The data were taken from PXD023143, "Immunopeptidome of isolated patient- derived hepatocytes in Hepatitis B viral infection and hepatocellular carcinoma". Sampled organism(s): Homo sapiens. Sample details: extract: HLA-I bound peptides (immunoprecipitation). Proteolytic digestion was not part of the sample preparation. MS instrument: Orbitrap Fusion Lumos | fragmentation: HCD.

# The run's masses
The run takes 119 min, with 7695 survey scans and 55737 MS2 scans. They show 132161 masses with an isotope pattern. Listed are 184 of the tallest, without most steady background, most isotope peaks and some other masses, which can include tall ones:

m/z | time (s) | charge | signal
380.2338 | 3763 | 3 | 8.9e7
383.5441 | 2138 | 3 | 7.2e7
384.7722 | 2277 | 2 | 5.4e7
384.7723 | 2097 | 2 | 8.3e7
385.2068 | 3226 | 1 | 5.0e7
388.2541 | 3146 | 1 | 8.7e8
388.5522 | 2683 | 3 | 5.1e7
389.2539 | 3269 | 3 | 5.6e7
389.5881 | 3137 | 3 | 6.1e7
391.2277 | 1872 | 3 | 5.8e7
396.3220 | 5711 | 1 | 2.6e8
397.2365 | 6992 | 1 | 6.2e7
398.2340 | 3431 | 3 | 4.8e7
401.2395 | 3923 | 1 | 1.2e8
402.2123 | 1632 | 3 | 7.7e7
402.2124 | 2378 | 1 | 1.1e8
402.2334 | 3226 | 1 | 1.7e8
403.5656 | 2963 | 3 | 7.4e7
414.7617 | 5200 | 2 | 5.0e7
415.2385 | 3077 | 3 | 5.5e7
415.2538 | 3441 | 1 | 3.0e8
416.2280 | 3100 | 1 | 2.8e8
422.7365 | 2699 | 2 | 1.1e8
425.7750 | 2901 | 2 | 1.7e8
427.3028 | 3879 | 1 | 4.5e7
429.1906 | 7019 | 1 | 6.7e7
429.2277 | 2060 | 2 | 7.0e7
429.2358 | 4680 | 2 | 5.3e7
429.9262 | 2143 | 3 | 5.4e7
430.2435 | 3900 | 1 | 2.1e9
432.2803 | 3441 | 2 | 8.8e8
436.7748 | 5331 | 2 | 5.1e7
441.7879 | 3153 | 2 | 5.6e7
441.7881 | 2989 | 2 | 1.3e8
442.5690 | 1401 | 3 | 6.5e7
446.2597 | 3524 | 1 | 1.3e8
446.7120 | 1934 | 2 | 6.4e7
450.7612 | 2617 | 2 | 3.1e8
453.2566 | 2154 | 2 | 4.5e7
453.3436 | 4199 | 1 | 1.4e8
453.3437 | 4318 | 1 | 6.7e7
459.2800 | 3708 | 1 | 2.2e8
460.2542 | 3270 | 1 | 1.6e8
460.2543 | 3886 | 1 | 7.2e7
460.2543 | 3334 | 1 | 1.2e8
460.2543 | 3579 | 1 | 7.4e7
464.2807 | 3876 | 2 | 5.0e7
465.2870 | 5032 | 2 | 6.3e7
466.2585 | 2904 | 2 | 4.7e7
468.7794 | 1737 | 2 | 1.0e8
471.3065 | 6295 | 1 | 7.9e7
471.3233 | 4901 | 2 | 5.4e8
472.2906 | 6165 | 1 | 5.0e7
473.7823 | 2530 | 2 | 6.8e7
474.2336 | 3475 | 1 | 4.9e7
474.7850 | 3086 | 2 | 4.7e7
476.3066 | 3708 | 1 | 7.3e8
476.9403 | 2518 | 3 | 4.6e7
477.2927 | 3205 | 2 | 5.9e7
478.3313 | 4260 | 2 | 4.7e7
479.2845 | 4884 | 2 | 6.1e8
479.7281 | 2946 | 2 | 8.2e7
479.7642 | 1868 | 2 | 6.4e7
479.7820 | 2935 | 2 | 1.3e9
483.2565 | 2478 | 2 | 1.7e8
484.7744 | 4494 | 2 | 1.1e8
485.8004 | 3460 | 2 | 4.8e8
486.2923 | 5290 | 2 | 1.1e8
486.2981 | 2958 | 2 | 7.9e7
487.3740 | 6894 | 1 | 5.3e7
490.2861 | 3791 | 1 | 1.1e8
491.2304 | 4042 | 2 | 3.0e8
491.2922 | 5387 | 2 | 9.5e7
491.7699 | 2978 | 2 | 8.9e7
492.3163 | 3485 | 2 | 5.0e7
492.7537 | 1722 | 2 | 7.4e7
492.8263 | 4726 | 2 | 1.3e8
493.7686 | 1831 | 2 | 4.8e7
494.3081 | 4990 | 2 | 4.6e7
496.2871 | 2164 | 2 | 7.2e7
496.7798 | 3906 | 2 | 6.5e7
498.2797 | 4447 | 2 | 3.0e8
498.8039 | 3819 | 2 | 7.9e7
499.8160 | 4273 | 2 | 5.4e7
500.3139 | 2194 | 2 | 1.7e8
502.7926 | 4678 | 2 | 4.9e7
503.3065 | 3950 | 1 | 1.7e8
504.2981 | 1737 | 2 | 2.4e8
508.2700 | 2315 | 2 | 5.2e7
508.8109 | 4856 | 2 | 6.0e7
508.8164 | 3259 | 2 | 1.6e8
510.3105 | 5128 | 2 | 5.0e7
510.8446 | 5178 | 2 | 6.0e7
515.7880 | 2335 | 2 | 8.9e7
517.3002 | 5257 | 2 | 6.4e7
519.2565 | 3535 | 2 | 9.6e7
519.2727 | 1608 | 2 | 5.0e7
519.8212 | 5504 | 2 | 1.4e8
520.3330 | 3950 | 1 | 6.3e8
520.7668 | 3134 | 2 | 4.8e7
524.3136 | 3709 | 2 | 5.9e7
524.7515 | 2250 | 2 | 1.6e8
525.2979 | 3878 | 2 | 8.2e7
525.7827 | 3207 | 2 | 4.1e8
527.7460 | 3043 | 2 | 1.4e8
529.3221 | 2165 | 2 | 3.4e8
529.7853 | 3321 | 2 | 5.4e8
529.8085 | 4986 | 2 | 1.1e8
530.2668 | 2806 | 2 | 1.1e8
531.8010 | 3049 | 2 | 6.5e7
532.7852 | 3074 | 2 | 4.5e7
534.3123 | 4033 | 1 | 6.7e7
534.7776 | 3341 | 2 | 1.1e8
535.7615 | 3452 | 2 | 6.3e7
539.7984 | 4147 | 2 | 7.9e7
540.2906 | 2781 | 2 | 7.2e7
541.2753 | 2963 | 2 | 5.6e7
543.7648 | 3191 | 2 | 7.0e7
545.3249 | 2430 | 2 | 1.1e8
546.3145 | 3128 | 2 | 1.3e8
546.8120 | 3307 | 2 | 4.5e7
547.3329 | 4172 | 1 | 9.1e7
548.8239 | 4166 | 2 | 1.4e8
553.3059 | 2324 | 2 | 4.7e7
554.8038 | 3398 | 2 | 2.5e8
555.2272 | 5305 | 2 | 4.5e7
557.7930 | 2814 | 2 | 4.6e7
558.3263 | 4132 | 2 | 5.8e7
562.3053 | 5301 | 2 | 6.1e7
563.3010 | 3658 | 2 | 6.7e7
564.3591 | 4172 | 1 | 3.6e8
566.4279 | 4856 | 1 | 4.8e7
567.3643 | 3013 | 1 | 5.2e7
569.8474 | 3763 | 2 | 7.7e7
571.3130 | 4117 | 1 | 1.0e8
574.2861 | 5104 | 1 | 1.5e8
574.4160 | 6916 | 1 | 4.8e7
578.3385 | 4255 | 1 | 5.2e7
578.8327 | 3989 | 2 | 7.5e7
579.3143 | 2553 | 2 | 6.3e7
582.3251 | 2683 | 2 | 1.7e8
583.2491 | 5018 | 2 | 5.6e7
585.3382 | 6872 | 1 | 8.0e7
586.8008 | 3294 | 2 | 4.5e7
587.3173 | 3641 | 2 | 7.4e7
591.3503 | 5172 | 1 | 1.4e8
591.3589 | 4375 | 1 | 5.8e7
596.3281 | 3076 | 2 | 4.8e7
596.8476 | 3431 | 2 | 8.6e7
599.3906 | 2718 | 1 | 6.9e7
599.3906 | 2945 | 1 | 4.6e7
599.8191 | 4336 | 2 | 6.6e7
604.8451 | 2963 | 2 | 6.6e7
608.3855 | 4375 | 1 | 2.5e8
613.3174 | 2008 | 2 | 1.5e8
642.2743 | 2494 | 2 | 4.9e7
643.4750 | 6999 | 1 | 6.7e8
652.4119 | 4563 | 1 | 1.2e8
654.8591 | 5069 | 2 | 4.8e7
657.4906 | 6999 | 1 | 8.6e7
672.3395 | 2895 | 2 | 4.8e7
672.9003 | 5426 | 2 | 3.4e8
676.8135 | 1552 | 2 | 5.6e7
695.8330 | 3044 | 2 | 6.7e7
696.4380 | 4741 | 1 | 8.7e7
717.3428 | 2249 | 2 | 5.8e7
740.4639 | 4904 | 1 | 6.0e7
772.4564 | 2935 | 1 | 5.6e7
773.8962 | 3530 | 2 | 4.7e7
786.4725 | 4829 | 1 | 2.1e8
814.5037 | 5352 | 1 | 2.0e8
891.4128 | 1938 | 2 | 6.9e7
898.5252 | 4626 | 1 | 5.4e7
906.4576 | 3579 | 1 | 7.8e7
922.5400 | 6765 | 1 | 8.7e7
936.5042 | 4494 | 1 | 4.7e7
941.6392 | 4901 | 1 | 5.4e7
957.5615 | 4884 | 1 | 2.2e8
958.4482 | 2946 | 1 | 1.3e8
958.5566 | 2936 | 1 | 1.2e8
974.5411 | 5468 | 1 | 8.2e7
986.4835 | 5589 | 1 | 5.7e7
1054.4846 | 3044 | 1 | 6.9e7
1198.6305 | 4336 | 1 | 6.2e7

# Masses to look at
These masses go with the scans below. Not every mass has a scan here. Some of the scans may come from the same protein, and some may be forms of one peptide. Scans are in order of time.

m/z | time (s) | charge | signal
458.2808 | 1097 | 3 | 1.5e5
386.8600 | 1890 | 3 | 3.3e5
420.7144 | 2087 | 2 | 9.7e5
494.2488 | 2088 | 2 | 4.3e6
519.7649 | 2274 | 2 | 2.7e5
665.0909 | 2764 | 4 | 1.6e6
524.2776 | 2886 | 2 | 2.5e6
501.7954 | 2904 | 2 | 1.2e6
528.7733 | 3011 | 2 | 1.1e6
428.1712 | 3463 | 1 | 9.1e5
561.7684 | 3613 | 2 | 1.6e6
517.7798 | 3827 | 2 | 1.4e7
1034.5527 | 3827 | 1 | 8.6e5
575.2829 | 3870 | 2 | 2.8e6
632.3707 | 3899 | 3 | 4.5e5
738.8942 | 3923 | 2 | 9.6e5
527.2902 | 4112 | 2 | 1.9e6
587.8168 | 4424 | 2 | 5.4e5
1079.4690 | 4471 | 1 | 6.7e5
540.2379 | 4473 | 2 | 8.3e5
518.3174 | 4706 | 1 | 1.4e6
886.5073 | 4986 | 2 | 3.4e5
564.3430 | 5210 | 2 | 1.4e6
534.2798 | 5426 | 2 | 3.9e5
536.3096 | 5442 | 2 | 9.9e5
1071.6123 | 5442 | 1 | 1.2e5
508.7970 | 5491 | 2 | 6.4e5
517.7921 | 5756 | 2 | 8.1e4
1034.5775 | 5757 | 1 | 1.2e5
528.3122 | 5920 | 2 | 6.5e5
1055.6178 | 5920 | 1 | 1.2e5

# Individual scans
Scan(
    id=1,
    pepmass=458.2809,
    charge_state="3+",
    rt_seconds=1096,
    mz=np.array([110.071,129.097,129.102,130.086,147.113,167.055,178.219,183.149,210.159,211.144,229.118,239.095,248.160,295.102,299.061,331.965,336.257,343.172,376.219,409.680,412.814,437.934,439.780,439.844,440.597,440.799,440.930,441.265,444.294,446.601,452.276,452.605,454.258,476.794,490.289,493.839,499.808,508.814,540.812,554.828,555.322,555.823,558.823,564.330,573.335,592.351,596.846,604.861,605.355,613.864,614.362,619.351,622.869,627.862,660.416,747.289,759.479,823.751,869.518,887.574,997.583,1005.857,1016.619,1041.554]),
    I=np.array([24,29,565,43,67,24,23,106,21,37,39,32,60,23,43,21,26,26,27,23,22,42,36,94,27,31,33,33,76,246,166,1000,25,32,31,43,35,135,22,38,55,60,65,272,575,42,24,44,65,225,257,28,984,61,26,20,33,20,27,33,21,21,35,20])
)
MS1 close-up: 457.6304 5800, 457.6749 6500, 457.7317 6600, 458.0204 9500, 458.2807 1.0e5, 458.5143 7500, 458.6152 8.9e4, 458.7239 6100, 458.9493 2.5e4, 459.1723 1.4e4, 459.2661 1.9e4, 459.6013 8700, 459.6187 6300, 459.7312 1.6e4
Annotated peaks:
- 147.113: y1 +K
- 248.160: y2 +T
- 376.219: y3 +Q
- 660.416: y5 +RK
- 759.479: y6 +V
- 887.574: y7 +K
- 444.294: y7²⁺
- 1016.619: y8 +E
- 508.814: y8²⁺
- 573.335: y9²⁺ +E
- 622.869: y10²⁺ +V
- 869.518: b7
- 613.864: b10²⁺ +KQT
- 129.102: y1-H2O
- 130.086: y1-NH3
- 499.808: y8-H2O²⁺
- 564.330: y9-H2O²⁺
- 210.159: b2-H2O
- 211.144: b2-NH3
- 554.828: b9-NH3²⁺
- 604.861: b10-H2O²⁺
- 605.355: b10-NH3²⁺
- 452.276: prec-H2O³⁺
- 452.605: prec-NH3³⁺
- 229.118: internal-VE
- 614.362: b10²⁺+i
Top candidate: KVEEKVRKQTK
ID confidence: 99%
From: Trifunctional enzyme subunit alpha, mitochondrial (HADHA, P40939)

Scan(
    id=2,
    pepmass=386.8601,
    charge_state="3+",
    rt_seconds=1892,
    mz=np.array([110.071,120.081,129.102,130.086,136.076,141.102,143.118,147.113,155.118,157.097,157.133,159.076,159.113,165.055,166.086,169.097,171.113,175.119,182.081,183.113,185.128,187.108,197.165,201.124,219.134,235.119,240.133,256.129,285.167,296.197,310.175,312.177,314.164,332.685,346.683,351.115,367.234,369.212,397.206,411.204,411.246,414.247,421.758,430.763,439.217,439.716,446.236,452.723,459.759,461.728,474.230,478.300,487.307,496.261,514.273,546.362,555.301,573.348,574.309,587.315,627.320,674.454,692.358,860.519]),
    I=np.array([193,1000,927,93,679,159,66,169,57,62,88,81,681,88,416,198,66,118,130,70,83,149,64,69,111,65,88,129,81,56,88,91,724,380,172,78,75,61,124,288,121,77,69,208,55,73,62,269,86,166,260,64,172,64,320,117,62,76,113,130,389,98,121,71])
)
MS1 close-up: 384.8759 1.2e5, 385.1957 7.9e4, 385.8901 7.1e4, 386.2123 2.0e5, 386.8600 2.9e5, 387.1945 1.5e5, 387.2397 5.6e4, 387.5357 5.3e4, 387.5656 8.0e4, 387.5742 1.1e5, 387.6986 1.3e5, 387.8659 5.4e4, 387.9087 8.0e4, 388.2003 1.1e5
Annotated peaks:
- 166.086: y1 +F
- 157.097: b2 +GV
- 555.301: b5 +QRN
- 692.358: b6 +H
- 346.683: b6²⁺
- 411.204: b7²⁺ +E
- 461.728: b8²⁺ +T
- 452.723: b8-H2O²⁺
- 129.102: a2
- 110.071: immonium H
- 120.081: immonium F
Top candidate: GVQRNHETAF
ID confidence: 99%
From: Induced myeloid leukemia cell differentiation protein Mcl-1 (MCL1, Q07820)

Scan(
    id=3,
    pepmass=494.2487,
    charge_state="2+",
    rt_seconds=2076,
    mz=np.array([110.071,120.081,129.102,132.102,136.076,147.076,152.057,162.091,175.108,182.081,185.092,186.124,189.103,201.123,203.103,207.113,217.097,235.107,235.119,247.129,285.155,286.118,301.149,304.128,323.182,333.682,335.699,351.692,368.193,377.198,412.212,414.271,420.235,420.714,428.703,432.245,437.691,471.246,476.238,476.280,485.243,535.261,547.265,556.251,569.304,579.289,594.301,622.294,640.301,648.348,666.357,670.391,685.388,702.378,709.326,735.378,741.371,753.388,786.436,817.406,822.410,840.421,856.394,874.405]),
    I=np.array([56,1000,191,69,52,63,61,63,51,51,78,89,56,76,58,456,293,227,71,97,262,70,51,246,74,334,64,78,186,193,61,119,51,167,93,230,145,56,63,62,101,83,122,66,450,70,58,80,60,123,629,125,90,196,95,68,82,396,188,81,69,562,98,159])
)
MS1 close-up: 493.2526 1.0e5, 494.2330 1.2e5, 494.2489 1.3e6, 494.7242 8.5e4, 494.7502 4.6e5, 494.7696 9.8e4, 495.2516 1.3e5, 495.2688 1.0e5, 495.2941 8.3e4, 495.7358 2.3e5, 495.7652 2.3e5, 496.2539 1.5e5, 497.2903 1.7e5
Annotated peaks:
- 132.102: y1 +L
- 247.129: y2 +D
- 432.245: y4 +GK
- 569.304: y5 +H
- 285.155: y5²⁺
- 666.357: y6 +P
- 333.682: y6²⁺
- 753.388: y7 +S
- 377.198: y7²⁺
- 840.421: y8 +S
- 420.714: y8²⁺
- 235.107: b2 +FS
- 556.251: b5 +SPH
- 741.371: b7 +GK
- 856.394: b8 +D
- 428.703: b8²⁺
- 648.348: y6-H2O
- 735.378: y7-H2O
- 368.193: y7-H2O²⁺
- 822.410: y8-H2O
- 217.097: b2-H2O
- 304.128: b3-H2O
- 207.113: a2
- 485.243: prec-H2O²⁺
- 185.092: internal-SP
- 186.124: internal-GK
- 235.119: internal-PH
- 301.149: internal-GKD
- 323.182: internal-HGK
- 420.235: internal-PHGK
- 535.261: internal-PHGKD
- 110.071: immonium H
- 120.081: immonium F
Top candidate: FSSPHGKDL
ID confidence: 99%
From: Serotransferrin (TF, P02787)

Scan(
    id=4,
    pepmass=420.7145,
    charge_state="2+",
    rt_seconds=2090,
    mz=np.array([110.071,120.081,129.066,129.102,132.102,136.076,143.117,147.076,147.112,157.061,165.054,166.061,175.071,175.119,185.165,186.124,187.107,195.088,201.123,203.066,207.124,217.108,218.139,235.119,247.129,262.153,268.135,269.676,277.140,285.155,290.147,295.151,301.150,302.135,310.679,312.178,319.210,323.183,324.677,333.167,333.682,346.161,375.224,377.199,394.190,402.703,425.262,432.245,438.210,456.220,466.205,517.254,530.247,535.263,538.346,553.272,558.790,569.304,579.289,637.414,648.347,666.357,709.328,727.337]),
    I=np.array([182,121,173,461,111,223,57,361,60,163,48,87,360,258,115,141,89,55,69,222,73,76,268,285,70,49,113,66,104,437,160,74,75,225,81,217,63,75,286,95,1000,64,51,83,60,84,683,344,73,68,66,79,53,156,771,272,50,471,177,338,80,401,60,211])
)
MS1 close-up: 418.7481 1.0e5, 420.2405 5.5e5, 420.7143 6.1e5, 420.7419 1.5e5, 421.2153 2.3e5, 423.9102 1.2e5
Compared with scan 3, the neutral mass is about 147.07 Da lighter. The peaks in common include that scan's y1, y2, y4, y5, y5²⁺, y6, y6²⁺ and y7²⁺. Shifted by that mass: scan 3's b8 to 709.328 (b7 here).
Annotated peaks:
- 132.102: y1 +L
- 247.129: y2 +D
- 375.224: y3 +K
- 432.245: y4 +G
- 569.304: y5 +H
- 285.155: y5²⁺
- 666.357: y6 +P
- 333.682: y6²⁺
- 377.199: y7²⁺ +S
- 175.071: b2 +SS
- 466.205: b5 +PHG
- 709.328: b7 +KD
- 648.347: y6-H2O
- 324.677: y6-H2O²⁺
- 157.061: b2-H2O
- 346.161: b7-H2O²⁺
- 147.076: a2
- 438.210: a5
- 301.150: internal-GKD
- 323.183: internal-HGK
- 535.263: internal-PHGKD
- 110.071: immonium H
Top candidate: SSPHGKDL
ID confidence: 99%
From: Serotransferrin (TF, P02787)

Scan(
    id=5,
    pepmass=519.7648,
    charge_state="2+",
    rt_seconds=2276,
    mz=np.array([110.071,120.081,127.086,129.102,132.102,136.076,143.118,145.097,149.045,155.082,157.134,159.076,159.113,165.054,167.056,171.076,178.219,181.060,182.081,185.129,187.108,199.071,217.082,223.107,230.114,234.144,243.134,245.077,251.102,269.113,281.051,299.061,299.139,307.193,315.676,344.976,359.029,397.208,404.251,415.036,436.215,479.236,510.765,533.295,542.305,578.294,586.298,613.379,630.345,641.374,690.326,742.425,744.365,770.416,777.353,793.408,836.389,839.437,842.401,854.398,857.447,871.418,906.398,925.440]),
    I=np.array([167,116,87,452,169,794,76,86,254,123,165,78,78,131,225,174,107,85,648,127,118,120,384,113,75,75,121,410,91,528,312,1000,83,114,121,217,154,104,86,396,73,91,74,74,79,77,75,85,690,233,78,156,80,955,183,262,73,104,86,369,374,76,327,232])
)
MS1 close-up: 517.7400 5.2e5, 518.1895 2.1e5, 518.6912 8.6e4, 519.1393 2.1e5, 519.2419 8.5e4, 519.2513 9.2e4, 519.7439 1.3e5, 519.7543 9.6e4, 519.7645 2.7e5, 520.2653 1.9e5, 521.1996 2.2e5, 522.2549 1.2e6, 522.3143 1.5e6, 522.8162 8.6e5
Annotated peaks:
- 182.081: y1 +Y
- 269.113: y2 +S
- 854.398: y7
- 925.440: y8 +A
- 185.129: b2 +LA
- 542.305: b5 +SRN
- 641.374: b6 +V
- 770.416: b7 +E
- 857.447: b8 +S
- 251.102: y2-H2O
- 836.389: y7-H2O
- 839.437: b8-H2O
- 157.134: a2
- 613.379: a6
- 742.425: a7
- 136.076: immonium Y
Top candidate: LASRNVESY
ID confidence: 99%
From: Dolichyl-diphosphooligosaccharide--protein glycosyltransferase subunit 1 (RPN1, P04843)

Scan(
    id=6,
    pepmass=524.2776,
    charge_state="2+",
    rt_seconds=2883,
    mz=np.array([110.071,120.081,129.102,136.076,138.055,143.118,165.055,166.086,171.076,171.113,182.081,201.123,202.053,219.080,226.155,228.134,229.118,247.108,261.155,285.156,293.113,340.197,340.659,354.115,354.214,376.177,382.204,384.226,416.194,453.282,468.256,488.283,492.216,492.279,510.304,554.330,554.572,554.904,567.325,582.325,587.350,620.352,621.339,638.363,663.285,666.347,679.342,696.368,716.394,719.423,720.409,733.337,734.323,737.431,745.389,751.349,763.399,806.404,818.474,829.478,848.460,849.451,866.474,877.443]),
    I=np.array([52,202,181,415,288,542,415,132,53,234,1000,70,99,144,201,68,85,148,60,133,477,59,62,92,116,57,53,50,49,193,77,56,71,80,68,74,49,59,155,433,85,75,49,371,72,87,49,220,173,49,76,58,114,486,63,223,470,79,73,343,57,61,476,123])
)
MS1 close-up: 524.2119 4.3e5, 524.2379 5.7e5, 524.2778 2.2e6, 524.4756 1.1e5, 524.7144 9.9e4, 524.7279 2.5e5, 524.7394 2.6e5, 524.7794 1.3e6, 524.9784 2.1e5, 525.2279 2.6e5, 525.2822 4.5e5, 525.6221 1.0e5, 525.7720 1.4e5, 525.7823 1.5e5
Annotated peaks:
- 182.081: y1 +Y
- 666.347: y5
- 763.399: y6 +P
- 877.443: y7 +N
- 171.113: b2 +GL
- 285.156: b3 +N
- 510.304: b5 +PK
- 638.363: b6 +Q
- 737.431: b7 +V
- 866.474: b8 +E
- 293.113: y2-H2O
- 745.389: y6-H2O
- 620.352: b6-H2O
- 621.339: b6-NH3
- 719.423: b7-H2O
- 720.409: b7-NH3
- 848.460: b8-H2O
- 849.451: b8-NH3
- 143.118: a2
- 201.123: internal-VE-CO
- 226.155: internal-PK
- 228.134: internal-LN
- 229.118: internal-VE
- 340.197: internal-NPK
- 354.214: internal-PKQ
- 453.282: internal-LNPK
- 468.256: internal-NPKQ
- 582.325: internal-PKQVE
- 136.076: immonium Y
Top candidate: GLNPKQVEY
ID confidence: 99%
From: Aspartate aminotransferase, cytoplasmic (GOT1, P17174)

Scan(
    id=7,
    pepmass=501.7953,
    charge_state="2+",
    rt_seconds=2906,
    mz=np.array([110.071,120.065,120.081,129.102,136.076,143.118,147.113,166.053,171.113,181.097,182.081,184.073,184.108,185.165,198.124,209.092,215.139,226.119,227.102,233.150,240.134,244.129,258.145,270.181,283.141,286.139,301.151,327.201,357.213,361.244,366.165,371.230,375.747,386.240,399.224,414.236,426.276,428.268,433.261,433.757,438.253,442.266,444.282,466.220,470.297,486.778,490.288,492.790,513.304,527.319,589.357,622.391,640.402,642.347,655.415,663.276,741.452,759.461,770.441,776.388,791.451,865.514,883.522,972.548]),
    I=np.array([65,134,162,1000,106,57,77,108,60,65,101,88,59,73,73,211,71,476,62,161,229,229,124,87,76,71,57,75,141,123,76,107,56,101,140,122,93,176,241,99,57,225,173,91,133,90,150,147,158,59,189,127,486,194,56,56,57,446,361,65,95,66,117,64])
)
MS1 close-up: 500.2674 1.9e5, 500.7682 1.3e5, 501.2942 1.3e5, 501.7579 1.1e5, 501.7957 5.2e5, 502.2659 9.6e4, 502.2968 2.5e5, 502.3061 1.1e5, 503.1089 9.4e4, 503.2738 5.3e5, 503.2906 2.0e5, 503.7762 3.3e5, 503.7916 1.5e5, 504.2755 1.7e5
Annotated peaks:
- 120.065: y1 +T
- 233.150: y2 +L
- 361.244: y3 +K
- 490.288: y4 +E
- 589.357: y5 +V
- 759.461: y7 +GL
- 444.282: y8²⁺ +K
- 244.129: b2 +DK
- 301.151: b3 +G
- 414.236: b4 +L
- 513.304: b5 +V
- 642.347: b6 +E
- 770.441: b7 +K
- 883.522: b8 +L
- 442.266: b8²⁺
- 215.139: y2-H2O
- 741.452: y7-H2O
- 371.230: y7-H2O²⁺
- 226.119: b2-H2O
- 227.102: b2-NH3
- 283.141: b3-H2O
- 865.514: b8-H2O
- 433.261: b8-H2O²⁺
- 433.757: b8-NH3²⁺
- 386.240: a4
- 492.790: prec-H2O²⁺
- 143.118: internal-GL-CO
- 171.113: internal-GL
- 240.134: internal-EK-H2O
- 258.145: internal-EK
- 270.181: internal-GLV
- 357.213: internal-VEK
- 399.224: internal-GLVE
- 470.297: internal-LVEK
Top candidate: DKGLVEKLT
ID confidence: 99%
From: Trifunctional enzyme subunit alpha, mitochondrial (HADHA, P40939)

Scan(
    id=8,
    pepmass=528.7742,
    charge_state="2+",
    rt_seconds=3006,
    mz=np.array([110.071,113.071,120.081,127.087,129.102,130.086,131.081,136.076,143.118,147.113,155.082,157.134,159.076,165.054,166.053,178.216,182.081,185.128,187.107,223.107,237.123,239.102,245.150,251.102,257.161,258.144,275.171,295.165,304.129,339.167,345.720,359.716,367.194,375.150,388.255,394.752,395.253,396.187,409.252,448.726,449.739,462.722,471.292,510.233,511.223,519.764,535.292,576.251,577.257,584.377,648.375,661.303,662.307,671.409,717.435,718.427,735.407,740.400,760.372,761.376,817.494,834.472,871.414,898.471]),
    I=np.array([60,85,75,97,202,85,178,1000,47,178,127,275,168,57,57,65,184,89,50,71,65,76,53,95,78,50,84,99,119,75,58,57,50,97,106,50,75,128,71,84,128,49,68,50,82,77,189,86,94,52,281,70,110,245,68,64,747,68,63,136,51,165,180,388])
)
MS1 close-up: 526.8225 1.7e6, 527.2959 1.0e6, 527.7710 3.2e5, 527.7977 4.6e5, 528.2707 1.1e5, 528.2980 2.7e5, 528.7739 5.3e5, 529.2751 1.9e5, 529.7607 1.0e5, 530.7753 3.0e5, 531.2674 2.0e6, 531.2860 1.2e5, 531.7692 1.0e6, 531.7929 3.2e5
Annotated peaks:
- 147.113: y1 +K
- 275.171: y2 +Q
- 388.255: y3 +I
- 535.292: y4 +M(ox)
- 648.375: y5 +I
- 735.407: y6 +S
- 898.471: y7 +Y
- 449.739: y7²⁺
- 159.076: b2 +GT
- 129.102: y1-H2O
- 130.086: y1-NH3
- 257.161: y2-H2O
- 258.144: y2-NH3
- 471.292: y4-CH4SO
- 584.377: y5-CH4SO
- 671.409: y6-CH4SO
- 834.472: y7-CH4SO
- 304.129: b3-H2O
- 131.081: a2
- 519.764: prec-H2O²⁺
- 223.107: internal-YS-CO
- 251.102: internal-YS
- 511.223: internal-YSIM(ox)
- 136.076: immonium Y
Top candidate: GTYSIM(ox)IQK
ID confidence: 99%
From: Transient receptor potential cation channel subfamily V member 4 (TRPV4, Q9HBA0)

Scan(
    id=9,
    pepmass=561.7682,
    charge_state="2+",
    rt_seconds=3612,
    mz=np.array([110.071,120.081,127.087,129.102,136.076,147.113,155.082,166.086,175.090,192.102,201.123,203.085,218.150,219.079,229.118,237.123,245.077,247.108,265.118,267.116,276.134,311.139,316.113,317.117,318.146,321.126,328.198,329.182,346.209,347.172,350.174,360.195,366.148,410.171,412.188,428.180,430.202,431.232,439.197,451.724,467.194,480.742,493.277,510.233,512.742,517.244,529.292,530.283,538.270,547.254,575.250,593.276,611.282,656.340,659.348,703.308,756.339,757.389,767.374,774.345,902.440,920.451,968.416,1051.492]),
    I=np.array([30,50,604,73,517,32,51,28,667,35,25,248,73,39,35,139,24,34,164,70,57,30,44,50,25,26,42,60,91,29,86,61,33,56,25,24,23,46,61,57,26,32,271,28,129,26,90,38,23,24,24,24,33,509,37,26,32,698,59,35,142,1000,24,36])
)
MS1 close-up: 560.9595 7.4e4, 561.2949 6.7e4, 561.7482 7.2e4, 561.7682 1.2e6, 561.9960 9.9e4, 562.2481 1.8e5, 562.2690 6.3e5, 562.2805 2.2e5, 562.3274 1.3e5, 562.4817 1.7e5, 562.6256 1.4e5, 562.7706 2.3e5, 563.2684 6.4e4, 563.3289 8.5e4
Annotated peaks:
- 147.113: y1 +K
- 218.150: y2 +A
- 346.209: y3 +Q
- 493.277: y4 +F
- 656.340: y5 +Y
- 757.389: y6 +T
- 920.451: y7 +Y
- 1051.492: y8 +M
- 203.085: b2 +AM
- 366.148: b3 +Y
- 467.194: b4 +T
- 129.102: y1-H2O
- 201.123: y2-NH3
- 328.198: y3-H2O
- 329.182: y3-NH3
- 902.440: y7-H2O
- 451.724: y7-H2O²⁺
- 517.244: y8-H2O²⁺
- 175.090: a2
- 237.123: internal-YT-CO
- 247.108: internal-YT-H2O
- 265.118: internal-YT
- 276.134: internal-FQ
- 311.139: internal-YF
- 347.172: internal-FQA
- 410.171: internal-YTY-H2O
- 412.188: internal-TYF
- 428.180: internal-YTY
- 439.197: internal-YFQ
- 510.233: internal-YFQA
- 575.250: internal-YTYF
- 120.081: immonium F
- 136.076: immonium Y
Top candidate: AMYTYFQAK
ID confidence: 99%
From: Sulfhydryl oxidase 1 (QSOX1, O00391)

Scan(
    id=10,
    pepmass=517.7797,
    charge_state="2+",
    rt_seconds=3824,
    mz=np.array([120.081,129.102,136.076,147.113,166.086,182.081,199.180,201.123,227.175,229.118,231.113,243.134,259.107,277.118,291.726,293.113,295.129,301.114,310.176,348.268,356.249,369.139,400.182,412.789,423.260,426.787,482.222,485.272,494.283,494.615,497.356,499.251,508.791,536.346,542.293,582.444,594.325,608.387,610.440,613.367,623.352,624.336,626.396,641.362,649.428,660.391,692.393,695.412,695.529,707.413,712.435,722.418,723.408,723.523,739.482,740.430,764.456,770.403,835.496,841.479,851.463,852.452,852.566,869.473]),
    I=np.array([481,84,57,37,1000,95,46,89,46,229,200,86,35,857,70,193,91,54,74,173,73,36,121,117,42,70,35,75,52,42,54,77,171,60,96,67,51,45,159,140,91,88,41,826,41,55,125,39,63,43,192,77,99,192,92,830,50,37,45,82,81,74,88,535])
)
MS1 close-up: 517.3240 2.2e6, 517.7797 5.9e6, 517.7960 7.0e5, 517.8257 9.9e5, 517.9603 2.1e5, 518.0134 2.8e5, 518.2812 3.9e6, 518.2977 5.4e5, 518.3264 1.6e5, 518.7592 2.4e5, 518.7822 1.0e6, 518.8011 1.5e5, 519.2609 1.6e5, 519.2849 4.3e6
Annotated peaks:
- 166.086: y1 +F
- 295.129: y2 +E
- 485.272: b4
- 542.293: b5 +G
- 641.362: b6 +V
- 740.430: b7 +V
- 869.473: b8 +E
- 277.118: y2-H2O
- 623.352: b6-H2O
- 624.336: b6-NH3
- 722.418: b7-H2O
- 723.408: b7-NH3
- 851.463: b8-H2O
- 852.452: b8-NH3
- 613.367: a6
- 712.435: a7
- 841.479: a8
- 201.123: internal-VE-CO
- 229.118: internal-VE
- 301.114: internal-NEG
- 400.182: internal-NEGV
- 120.081: immonium F
Top candidate: KLNEGVVEF
ID confidence: 99%
From: Serine/arginine-rich splicing factor 5 (SRSF5, Q13243)

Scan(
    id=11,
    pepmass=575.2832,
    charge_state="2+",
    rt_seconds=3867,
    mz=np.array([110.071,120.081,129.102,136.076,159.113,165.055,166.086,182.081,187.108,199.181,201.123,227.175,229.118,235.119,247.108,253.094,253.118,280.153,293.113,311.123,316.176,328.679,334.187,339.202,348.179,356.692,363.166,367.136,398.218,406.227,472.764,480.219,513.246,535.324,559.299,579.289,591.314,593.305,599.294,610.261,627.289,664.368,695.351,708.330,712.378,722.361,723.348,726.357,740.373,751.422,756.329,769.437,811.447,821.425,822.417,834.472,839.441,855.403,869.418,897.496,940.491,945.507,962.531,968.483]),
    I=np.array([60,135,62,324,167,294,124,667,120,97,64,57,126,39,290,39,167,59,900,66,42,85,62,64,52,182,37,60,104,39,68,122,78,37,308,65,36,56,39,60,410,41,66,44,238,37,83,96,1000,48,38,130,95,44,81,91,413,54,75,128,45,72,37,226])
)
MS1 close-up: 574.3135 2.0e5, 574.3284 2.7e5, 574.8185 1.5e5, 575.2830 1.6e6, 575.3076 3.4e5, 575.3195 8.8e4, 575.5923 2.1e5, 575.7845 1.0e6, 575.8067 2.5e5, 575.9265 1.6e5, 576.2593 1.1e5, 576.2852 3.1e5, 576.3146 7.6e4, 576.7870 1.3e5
Annotated peaks:
- 182.081: y1 +Y
- 311.123: y2 +E
- 398.218: b3 +FLH
- 513.246: b4 +D
- 627.289: b5 +N
- 740.373: b6 +I
- 839.441: b7 +V
- 968.483: b8 +E
- 293.113: y2-H2O
- 610.261: b5-NH3
- 722.361: b6-H2O
- 723.348: b6-NH3
- 821.425: b7-H2O
- 822.417: b7-NH3
- 599.294: a5
- 712.378: a6
- 811.447: a7
- 940.491: a8
- 201.123: internal-VE-CO
- 229.118: internal-VE
- 253.094: internal-HD
- 367.136: internal-HDN
- 480.219: internal-LHDN
- 110.071: immonium H
- 120.081: immonium F
- 136.076: immonium Y
Top candidate: FLHDNIVEY
ID confidence: 99%
From: Ethanolamine-phosphate phospho-lyase (ETNPPL, Q8TBG4)
Probable co-eluting peptide: HPVPQPLQSF (2+), giving y1 166.086, b2 235.119, y2 253.118, b3 334.187, b5 559.299, y5 591.314, b7 769.437, b8 897.496

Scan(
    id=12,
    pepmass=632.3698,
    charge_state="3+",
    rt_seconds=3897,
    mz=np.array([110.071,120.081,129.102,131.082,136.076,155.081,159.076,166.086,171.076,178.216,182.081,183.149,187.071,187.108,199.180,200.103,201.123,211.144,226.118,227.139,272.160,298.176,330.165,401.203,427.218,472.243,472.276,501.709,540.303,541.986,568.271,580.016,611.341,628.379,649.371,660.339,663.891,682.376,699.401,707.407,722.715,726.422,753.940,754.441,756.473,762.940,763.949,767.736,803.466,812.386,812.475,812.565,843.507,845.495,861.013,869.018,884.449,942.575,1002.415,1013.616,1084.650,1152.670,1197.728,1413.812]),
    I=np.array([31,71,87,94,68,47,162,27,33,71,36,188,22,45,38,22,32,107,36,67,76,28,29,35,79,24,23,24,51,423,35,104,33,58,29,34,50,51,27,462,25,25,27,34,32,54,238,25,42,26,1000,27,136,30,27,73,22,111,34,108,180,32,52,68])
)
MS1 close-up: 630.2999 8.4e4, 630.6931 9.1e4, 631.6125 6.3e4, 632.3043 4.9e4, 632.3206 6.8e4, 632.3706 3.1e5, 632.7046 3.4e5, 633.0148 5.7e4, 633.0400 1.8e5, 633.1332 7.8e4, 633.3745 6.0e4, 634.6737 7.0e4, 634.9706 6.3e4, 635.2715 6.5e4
Annotated peaks:
- 472.276: y4
- 628.379: y5 +R
- 756.473: y6 +K
- 843.507: y7 +S
- 942.575: y8 +V
- 1013.616: y9 +A
- 1084.650: y10 +A
- 1197.728: y11 +I
- 663.891: y12²⁺ +E
- 1413.812: y13 +S
- 707.407: y13²⁺
- 763.949: y14²⁺ +I
- 812.475: y15²⁺ +P
- 541.986: y15³⁺
- 869.018: y16²⁺ +L
- 159.076: b2 +SA
- 272.160: b3 +L
- 803.466: y15-H2O²⁺
- 131.082: a2
- 183.149: internal-LP-CO
- 187.108: internal-VS
- 201.123: internal-IS
- 211.144: internal-LP
- 298.176: internal-PIS
- 330.165: internal-ISE
- 401.203: internal-SEIA
- 427.218: internal-PISE
- 540.303: internal-PISEI
- 611.341: internal-PISEIA
Top candidate: SALPISEIAAVSKRPEKV
ID confidence: 99%
From: Trifunctional enzyme subunit alpha, mitochondrial (HADHA, P40939)

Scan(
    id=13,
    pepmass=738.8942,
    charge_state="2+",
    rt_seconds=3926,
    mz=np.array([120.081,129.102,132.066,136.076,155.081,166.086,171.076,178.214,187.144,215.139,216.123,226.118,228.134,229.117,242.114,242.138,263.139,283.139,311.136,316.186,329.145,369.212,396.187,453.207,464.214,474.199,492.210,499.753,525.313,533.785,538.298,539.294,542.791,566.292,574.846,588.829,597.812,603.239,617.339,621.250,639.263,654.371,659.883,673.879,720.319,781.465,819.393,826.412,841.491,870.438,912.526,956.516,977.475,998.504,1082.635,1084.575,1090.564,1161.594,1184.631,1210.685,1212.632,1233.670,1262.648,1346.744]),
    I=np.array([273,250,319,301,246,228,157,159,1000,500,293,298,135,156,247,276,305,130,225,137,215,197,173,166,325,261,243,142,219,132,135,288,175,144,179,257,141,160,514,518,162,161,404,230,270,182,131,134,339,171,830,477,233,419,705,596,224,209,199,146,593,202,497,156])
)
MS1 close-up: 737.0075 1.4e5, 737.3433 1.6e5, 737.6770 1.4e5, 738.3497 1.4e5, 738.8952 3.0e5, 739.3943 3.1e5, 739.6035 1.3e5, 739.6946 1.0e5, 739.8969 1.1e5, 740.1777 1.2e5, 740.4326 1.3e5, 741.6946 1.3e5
Annotated peaks:
- 166.086: y1 +F
- 977.475: y8
- 1090.564: y9 +L
- 1161.594: y10 +A
- 1262.648: y11 +T
- 215.139: b2 +TL
- 316.186: b3 +T
- 956.516: b9
- 1084.575: b10 +Q
- 542.791: b10²⁺
- 1212.632: b11 +Q
- 369.212: b4-H2O
- 533.785: b10-H2O²⁺
- 597.812: b11-H2O²⁺
- 187.144: a2
- 1184.631: a11
- 120.081: immonium F
Top candidate: TLTALDRGQQQVF
ID confidence: 99%
From: Trifunctional enzyme subunit alpha, mitochondrial (HADHA, P40939)

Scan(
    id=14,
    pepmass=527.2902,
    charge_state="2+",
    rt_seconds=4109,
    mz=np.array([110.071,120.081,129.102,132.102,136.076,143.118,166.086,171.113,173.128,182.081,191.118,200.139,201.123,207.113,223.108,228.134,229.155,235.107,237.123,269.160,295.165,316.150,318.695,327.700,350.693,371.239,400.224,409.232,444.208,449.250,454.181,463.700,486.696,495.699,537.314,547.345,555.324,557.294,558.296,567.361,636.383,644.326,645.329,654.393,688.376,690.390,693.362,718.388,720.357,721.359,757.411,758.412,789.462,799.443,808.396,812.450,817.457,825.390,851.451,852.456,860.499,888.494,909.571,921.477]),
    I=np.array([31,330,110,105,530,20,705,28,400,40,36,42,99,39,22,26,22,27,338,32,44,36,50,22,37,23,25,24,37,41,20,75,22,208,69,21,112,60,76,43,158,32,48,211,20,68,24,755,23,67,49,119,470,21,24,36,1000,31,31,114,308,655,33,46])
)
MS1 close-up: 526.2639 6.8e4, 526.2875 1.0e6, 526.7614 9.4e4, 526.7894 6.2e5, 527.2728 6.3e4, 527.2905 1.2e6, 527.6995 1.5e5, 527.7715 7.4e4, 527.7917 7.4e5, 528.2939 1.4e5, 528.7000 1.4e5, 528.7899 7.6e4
Annotated peaks:
- 166.086: y1 +F
- 237.123: y2 +A
- 371.239: b3 +RIT
- 555.324: b5 +PS
- 718.388: b6 +Y
- 817.457: b7 +V
- 409.232: b7²⁺
- 888.494: b8 +A
- 537.314: b5-H2O
- 269.160: b5-H2O²⁺
- 350.693: b6-H2O²⁺
- 799.443: b7-H2O
- 400.224: b7-H2O²⁺
- 690.390: a6
- 789.462: a7
- 860.499: a8
- 143.118: internal-VA-CO
- 171.113: internal-VA
- 120.081: immonium F
- 136.076: immonium Y
Top candidate: RITPSYVAF
ID confidence: 85%
Not ruled out: RPITVSYAF, probability 10%
More than one sequence is compatible with the scan.
From: Endoplasmic reticulum chaperone BiP (HSPA5, P11021)

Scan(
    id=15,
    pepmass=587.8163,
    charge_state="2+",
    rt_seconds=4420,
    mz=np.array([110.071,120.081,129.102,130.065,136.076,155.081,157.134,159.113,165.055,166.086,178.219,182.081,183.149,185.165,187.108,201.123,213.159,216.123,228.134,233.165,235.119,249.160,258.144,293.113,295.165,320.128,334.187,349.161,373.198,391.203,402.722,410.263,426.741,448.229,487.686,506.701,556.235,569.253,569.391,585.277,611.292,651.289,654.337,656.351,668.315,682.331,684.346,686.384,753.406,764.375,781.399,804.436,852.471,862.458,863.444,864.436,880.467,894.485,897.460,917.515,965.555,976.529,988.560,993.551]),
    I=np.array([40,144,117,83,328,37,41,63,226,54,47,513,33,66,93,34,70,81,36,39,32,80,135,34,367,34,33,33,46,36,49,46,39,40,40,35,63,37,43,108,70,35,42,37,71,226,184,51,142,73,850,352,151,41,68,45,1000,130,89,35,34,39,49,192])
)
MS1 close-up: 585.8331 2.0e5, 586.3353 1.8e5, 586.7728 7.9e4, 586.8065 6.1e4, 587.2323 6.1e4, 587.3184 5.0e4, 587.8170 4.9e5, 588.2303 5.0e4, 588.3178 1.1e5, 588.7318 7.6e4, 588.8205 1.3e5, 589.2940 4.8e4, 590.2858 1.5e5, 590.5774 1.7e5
Annotated peaks:
- 182.081: y1 +Y
- 295.165: y2 +L
- 334.187: b3 +VPH
- 448.229: b4 +N
- 611.292: b5 +Y
- 668.315: b6 +G
- 781.399: b7 +L
- 391.203: b7²⁺
- 880.467: b8 +V
- 993.551: b9 +L
- 651.289: b6-NH3
- 764.375: b7-NH3
- 862.458: b8-H2O
- 863.444: b8-NH3
- 976.529: b9-NH3
- 753.406: a7
- 852.471: a8
- 965.555: a9
- 185.165: internal-LV-CO
- 213.159: internal-LV
- 235.119: internal-PH
- 349.161: internal-PHN
- 682.331: internal-PHNYGL
- 110.071: immonium H
- 136.076: immonium Y
Top candidate: VPHNYGLVLY
ID confidence: 99%
From: Protein Niban 2 (NIBAN2, Q96TA1)

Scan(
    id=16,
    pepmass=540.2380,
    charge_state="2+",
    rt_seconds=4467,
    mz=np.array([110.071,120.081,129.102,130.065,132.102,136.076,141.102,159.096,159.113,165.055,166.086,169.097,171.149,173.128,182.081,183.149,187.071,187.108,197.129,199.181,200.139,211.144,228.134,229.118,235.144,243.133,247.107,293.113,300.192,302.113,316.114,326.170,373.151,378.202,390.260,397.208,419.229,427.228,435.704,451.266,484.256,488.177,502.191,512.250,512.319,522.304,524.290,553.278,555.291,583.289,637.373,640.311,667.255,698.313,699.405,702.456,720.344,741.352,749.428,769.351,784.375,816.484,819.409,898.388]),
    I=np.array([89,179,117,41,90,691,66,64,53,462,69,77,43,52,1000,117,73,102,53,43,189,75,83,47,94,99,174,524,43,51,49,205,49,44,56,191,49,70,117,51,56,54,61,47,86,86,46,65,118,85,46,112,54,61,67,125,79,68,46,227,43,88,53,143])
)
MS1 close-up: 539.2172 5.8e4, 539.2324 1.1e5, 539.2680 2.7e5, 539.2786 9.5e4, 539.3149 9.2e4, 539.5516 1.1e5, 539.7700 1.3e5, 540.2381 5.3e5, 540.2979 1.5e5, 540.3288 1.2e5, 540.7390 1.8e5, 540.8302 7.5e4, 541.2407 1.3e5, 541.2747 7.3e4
Annotated peaks:
- 182.081: y1 +Y
- 169.097: b2 +AP
- 397.208: b4 +ID
- 583.289: b5 +W
- 640.311: b6 +G
- 769.351: b7 +E
- 898.388: b8 +E
- 293.113: y2-H2O
- 141.102: a2
- 555.291: a5
- 741.352: a7
- 183.149: internal-PI-CO
- 187.071: internal-GE
- 211.144: internal-PI
- 229.118: internal-ID
- 302.113: internal-DW
- 316.114: internal-GEE
- 326.170: internal-PID
- 373.151: internal-WGE
- 488.177: internal-DWGE
- 502.191: internal-WGEE
- 512.250: internal-PIDW
- 698.313: internal-PIDWGE
- 136.076: immonium Y
Top candidate: APIDWGEEY
ID confidence: 99%
From: Protein Niban 2 (NIBAN2, Q96TA1)

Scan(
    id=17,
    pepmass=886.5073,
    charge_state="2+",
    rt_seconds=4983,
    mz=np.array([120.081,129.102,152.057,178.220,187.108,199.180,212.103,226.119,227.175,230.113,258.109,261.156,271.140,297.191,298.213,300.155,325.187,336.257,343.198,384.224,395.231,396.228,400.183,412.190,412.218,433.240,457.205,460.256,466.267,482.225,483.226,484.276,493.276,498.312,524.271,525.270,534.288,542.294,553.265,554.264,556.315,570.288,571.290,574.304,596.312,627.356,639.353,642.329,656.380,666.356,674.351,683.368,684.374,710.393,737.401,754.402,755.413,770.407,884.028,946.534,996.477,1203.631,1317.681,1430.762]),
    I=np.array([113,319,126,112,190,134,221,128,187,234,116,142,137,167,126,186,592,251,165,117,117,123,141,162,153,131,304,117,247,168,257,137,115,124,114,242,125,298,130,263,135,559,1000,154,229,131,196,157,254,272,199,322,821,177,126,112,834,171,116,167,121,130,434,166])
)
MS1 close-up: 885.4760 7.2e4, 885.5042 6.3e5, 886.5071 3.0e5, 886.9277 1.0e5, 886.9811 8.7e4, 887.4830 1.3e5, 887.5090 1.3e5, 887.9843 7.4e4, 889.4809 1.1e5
Annotated peaks: nothing assigned
Top candidate: no peptide assigned
Several fragments fit a peptide of similar m/z: GATLINEQWLLTTAKN (2+), giving b3 230.113, y2 261.156, b4 343.198, y4 433.240, y5 534.288, y8 946.534, y10 1203.631, y11 1317.681, y12 1430.762

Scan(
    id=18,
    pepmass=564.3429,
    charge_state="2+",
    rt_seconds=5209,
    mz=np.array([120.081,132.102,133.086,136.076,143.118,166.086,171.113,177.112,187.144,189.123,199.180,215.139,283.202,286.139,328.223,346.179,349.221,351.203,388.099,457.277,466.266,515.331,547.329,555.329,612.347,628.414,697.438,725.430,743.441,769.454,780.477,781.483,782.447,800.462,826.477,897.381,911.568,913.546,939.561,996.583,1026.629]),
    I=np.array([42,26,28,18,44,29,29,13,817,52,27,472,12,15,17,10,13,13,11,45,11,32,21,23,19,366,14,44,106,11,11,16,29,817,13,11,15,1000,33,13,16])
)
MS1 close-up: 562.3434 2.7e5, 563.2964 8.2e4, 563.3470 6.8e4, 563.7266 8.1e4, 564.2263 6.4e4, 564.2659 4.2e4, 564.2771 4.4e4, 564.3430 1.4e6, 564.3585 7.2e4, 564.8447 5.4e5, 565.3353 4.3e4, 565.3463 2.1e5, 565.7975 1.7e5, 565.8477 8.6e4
Annotated peaks:
- 132.102: y1 +L
- 189.123: y2 +G
- 515.331: y5 +RGI
- 628.414: y6 +I
- 743.441: y7 +D
- 800.462: y8 +G
- 913.546: y9 +I
- 457.277: y9²⁺
- 1026.629: y10 +L
- 215.139: b2 +TL
- 328.223: b3 +I
- 769.454: b7
- 826.477: b8 +G
- 939.561: b9 +I
- 996.583: b10 +G
- 171.113: y2-H2O
- 725.430: y7-H2O
- 782.447: y8-H2O
- 187.144: a2
- 911.568: a9
- 286.139: internal-IGD
Top candidate: TLIGDIRGIGL
ID confidence: 99%
From: Ethanolamine-phosphate phospho-lyase (ETNPPL, Q8TBG4)

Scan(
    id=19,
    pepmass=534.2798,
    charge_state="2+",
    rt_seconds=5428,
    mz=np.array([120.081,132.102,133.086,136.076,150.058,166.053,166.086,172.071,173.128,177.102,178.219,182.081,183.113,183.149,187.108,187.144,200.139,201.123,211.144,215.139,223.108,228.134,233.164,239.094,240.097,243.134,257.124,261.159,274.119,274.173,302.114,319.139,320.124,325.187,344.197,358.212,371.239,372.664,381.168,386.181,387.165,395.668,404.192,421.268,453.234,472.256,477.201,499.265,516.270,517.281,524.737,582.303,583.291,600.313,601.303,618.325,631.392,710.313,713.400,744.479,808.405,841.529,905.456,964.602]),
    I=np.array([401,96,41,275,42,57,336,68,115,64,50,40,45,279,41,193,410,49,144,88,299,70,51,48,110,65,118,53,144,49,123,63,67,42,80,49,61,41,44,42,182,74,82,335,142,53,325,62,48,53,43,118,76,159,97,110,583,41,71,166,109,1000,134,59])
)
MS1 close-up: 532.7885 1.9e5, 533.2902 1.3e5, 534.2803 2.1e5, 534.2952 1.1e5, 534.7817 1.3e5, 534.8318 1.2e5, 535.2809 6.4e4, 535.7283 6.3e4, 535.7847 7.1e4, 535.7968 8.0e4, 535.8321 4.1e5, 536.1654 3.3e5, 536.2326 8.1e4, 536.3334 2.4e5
Annotated peaks:
- 166.086: y1 +F
- 223.108: y2 +G
- 257.124: b2 +QQ
- 404.192: b3 +F
- 517.281: b4 +L
- 618.325: b5 +T
- 319.139: y3-H2O
- 320.124: y3-NH3
- 240.097: b2-NH3
- 386.181: b3-H2O
- 387.165: b3-NH3
- 499.265: b4-H2O
- 600.313: b5-H2O
- 601.303: b5-NH3
- 713.400: b6-H2O
- 120.081: immonium F
Top candidate: QQFLTINGF
ID confidence: 99%
From: Beta-1,4-galactosyltransferase 1 (B4GALT1, P15291)

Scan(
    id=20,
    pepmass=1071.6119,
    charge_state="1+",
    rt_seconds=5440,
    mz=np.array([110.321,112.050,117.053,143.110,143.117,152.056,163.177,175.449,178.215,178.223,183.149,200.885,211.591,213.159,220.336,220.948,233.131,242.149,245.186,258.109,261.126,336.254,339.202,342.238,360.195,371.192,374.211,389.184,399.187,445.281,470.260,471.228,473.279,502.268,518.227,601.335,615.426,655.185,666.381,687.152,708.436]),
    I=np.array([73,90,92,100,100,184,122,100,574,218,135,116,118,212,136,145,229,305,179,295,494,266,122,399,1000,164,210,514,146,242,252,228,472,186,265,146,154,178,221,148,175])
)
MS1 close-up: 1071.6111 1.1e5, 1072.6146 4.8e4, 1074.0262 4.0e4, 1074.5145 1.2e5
Annotated peaks:
- 245.186: y2 +LL
- 342.238: y3 +P
- 213.159: b2 +VL
- 360.195: b3 +M(ox)
- 473.279: b4 +L
- 601.335: b5 +Q
- 666.381: b6-CH4SO
- 445.281: a4
- 371.192: internal-LQE
- 374.211: internal-LM(ox)L
- 389.184: internal-M(ox)LQ
- 502.268: internal-LM(ox)LQ
- 518.227: internal-M(ox)LQE
Top candidate: VLM(ox)LQEPLL
ID confidence: 99%
From: Dolichyl-diphosphooligosaccharide--protein glycosyltransferase subunit 1 (RPN1, P04843)

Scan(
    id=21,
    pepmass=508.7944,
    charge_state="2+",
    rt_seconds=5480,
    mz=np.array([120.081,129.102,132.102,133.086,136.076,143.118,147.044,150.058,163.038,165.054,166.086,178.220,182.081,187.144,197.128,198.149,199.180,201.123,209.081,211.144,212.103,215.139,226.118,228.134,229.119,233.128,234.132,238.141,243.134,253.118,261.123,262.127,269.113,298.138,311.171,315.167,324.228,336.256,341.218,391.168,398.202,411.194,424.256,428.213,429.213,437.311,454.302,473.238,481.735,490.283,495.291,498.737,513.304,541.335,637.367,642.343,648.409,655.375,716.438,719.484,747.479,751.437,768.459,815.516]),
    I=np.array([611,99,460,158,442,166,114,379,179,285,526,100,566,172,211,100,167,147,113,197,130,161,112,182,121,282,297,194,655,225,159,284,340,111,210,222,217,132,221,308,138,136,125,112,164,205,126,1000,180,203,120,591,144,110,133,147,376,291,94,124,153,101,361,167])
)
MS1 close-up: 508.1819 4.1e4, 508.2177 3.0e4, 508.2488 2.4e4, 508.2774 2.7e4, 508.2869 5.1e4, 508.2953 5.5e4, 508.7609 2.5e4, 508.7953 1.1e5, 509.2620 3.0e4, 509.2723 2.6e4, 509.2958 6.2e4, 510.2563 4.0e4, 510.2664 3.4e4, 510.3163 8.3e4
Annotated peaks:
- 150.058: y1 +M
- 228.134: b2 +VQ
- 341.218: b3 +I
- 454.302: b4 +L
- 541.335: b5 +S
- 655.375: b6 +N
- 768.459: b7 +L
- 637.367: b6-H2O
- 751.437: b7-NH3
Top candidate: VQILSNLVM
ID confidence: 90%
From: Protein Niban 2 (NIBAN2, Q96TA1)

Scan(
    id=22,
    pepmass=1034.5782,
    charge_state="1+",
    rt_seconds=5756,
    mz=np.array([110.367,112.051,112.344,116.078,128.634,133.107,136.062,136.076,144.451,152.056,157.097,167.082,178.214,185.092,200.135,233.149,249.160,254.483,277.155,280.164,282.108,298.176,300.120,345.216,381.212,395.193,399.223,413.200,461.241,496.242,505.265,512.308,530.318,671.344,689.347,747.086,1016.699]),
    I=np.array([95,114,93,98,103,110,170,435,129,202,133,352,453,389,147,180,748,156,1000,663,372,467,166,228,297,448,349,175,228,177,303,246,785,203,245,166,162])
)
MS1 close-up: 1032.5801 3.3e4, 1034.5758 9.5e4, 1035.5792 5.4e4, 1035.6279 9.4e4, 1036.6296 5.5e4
Annotated peaks:
- 233.149: y2 +TL
- 530.318: y5 +PSI
- 277.155: b2 +YL
- 505.265: b4 +LD
- 689.347: b6 +PS
- 512.308: y5-H2O
- 671.344: b6-H2O
- 249.160: a2
- 280.164: internal-PSI-H2O
- 282.108: internal-DPS-H2O
- 298.176: internal-PSI
- 300.120: internal-DPS
- 399.223: internal-PSIT
- 413.200: internal-LDPS
- 136.076: immonium Y
Top candidate: YLLDPSITL
ID confidence: 99%
From: Elongation factor Ts, mitochondrial (TSFM, P43897)

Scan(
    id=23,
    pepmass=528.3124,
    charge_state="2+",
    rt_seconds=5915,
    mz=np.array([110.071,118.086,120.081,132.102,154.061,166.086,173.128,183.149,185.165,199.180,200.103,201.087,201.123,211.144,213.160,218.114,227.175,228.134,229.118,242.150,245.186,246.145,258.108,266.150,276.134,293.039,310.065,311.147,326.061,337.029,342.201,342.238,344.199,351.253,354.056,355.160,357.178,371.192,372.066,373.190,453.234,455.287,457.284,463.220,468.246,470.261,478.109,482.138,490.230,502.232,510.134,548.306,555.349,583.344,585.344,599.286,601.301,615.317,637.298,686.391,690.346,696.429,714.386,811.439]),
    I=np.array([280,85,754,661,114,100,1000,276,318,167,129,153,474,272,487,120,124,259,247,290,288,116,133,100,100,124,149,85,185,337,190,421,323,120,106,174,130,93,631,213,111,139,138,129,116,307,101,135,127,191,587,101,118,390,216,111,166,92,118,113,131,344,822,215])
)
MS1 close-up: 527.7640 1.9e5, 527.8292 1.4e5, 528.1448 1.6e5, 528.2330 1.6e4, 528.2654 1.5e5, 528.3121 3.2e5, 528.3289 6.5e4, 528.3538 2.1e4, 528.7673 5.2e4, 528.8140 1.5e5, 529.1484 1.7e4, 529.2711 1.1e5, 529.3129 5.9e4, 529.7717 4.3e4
Relative to scan 20, this peptide measures about 15.99 Da lighter. Recurring here: scan 20's b2, y2 and y3. Moved by the same mass: that scan's b3 to 344.199, b4 to 457.284, b5 to 585.344.
Annotated peaks:
- 132.102: y1 +L
- 245.186: y2 +L
- 342.238: y3 +P
- 213.160: b2 +VL
- 344.199: b3 +M
- 457.284: b4 +L
- 585.344: b5 +Q
- 714.386: b6 +E
- 811.439: b7 +P
- 227.175: y2-H2O
- 185.165: a2
- 686.391: a6
- 355.160: internal-QEP
- 371.192: internal-LQE
- 373.190: internal-MLQ
- 468.246: internal-LQEP
- 502.232: internal-MLQE
Top candidate: VLMLQEPLL
ID confidence: 99%
From: Dolichyl-diphosphooligosaccharide--protein glycosyltransferase subunit 1 (RPN1, P04843)

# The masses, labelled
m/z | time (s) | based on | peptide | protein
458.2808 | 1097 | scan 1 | KVEEKVRKQTK | HADHA
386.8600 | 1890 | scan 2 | GVQRNHETAF | MCL1
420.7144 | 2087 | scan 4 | SSPHGKDL | TF
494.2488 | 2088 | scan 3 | FSSPHGKDL | TF
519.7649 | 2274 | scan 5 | LASRNVESY | RPN1
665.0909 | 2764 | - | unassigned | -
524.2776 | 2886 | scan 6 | GLNPKQVEY | GOT1
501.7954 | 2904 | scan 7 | DKGLVEKLT | HADHA
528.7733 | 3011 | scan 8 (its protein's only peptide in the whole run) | GTYSIM(ox)IQK | TRPV4 (rests on one peptide)
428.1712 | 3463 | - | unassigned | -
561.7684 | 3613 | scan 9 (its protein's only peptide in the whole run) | AMYTYFQAK | QSOX1 (rests on one peptide)
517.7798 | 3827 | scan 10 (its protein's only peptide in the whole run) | KLNEGVVEF | SRSF5 (rests on one peptide)
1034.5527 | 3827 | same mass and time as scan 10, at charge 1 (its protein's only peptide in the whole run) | KLNEGVVEF | SRSF5 (rests on one peptide)
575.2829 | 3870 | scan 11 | FLHDNIVEY | ETNPPL
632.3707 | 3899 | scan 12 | SALPISEIAAVSKRPEKV | HADHA
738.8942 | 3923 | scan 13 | TLTALDRGQQQVF | HADHA
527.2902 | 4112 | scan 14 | RITPSYVAF | HSPA5
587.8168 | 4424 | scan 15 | VPHNYGLVLY | NIBAN2
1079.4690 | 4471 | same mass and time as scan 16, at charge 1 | APIDWGEEY | NIBAN2
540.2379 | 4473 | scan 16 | APIDWGEEY | NIBAN2
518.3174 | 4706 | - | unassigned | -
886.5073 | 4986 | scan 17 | unassigned | -
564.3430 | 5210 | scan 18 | TLIGDIRGIGL | ETNPPL
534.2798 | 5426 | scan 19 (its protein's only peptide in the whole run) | QQFLTINGF | B4GALT1 (rests on one peptide)
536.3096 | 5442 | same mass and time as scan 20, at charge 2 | VLM(ox)LQEPLL | RPN1
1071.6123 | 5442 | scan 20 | VLM(ox)LQEPLL | RPN1
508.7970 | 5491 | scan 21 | VQILSNLVM | NIBAN2
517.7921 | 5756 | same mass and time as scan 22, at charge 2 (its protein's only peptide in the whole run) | YLLDPSITL | TSFM (rests on one peptide)
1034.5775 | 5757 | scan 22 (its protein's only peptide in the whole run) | YLLDPSITL | TSFM (rests on one peptide)
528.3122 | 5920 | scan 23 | VLMLQEPLL | RPN1
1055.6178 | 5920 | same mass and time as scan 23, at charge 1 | VLMLQEPLL | RPN1

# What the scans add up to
- Scans 1, 7, 12 and 13: 4 peptides of Trifunctional enzyme subunit alpha, mitochondrial (HADHA, P40939). These scans cover residues 261-269, 285-295, 393-405 and 477-494 of its 763 residues.
- Scans 3 and 4: 2 peptides of Serotransferrin (TF, P02787). These scans cover residues 304-312 of its 698 residues.
- Scans 5, 20 and 23: 2 peptides of Dolichyl-diphosphooligosaccharide--protein glycosyltransferase subunit 1 (RPN1, P04843). These scans cover residues 177-185 and 433-441 of its 607 residues.
- Scans 11 and 18: 2 peptides of Ethanolamine-phosphate phospho-lyase (ETNPPL, Q8TBG4). These scans cover residues 83-91 and 355-365 of its 499 residues.
- Scans 15, 16 and 21: 3 peptides of Protein Niban 2 (NIBAN2, Q96TA1). These scans cover residues 92-101, 234-242 and 585-593 of its 746 residues.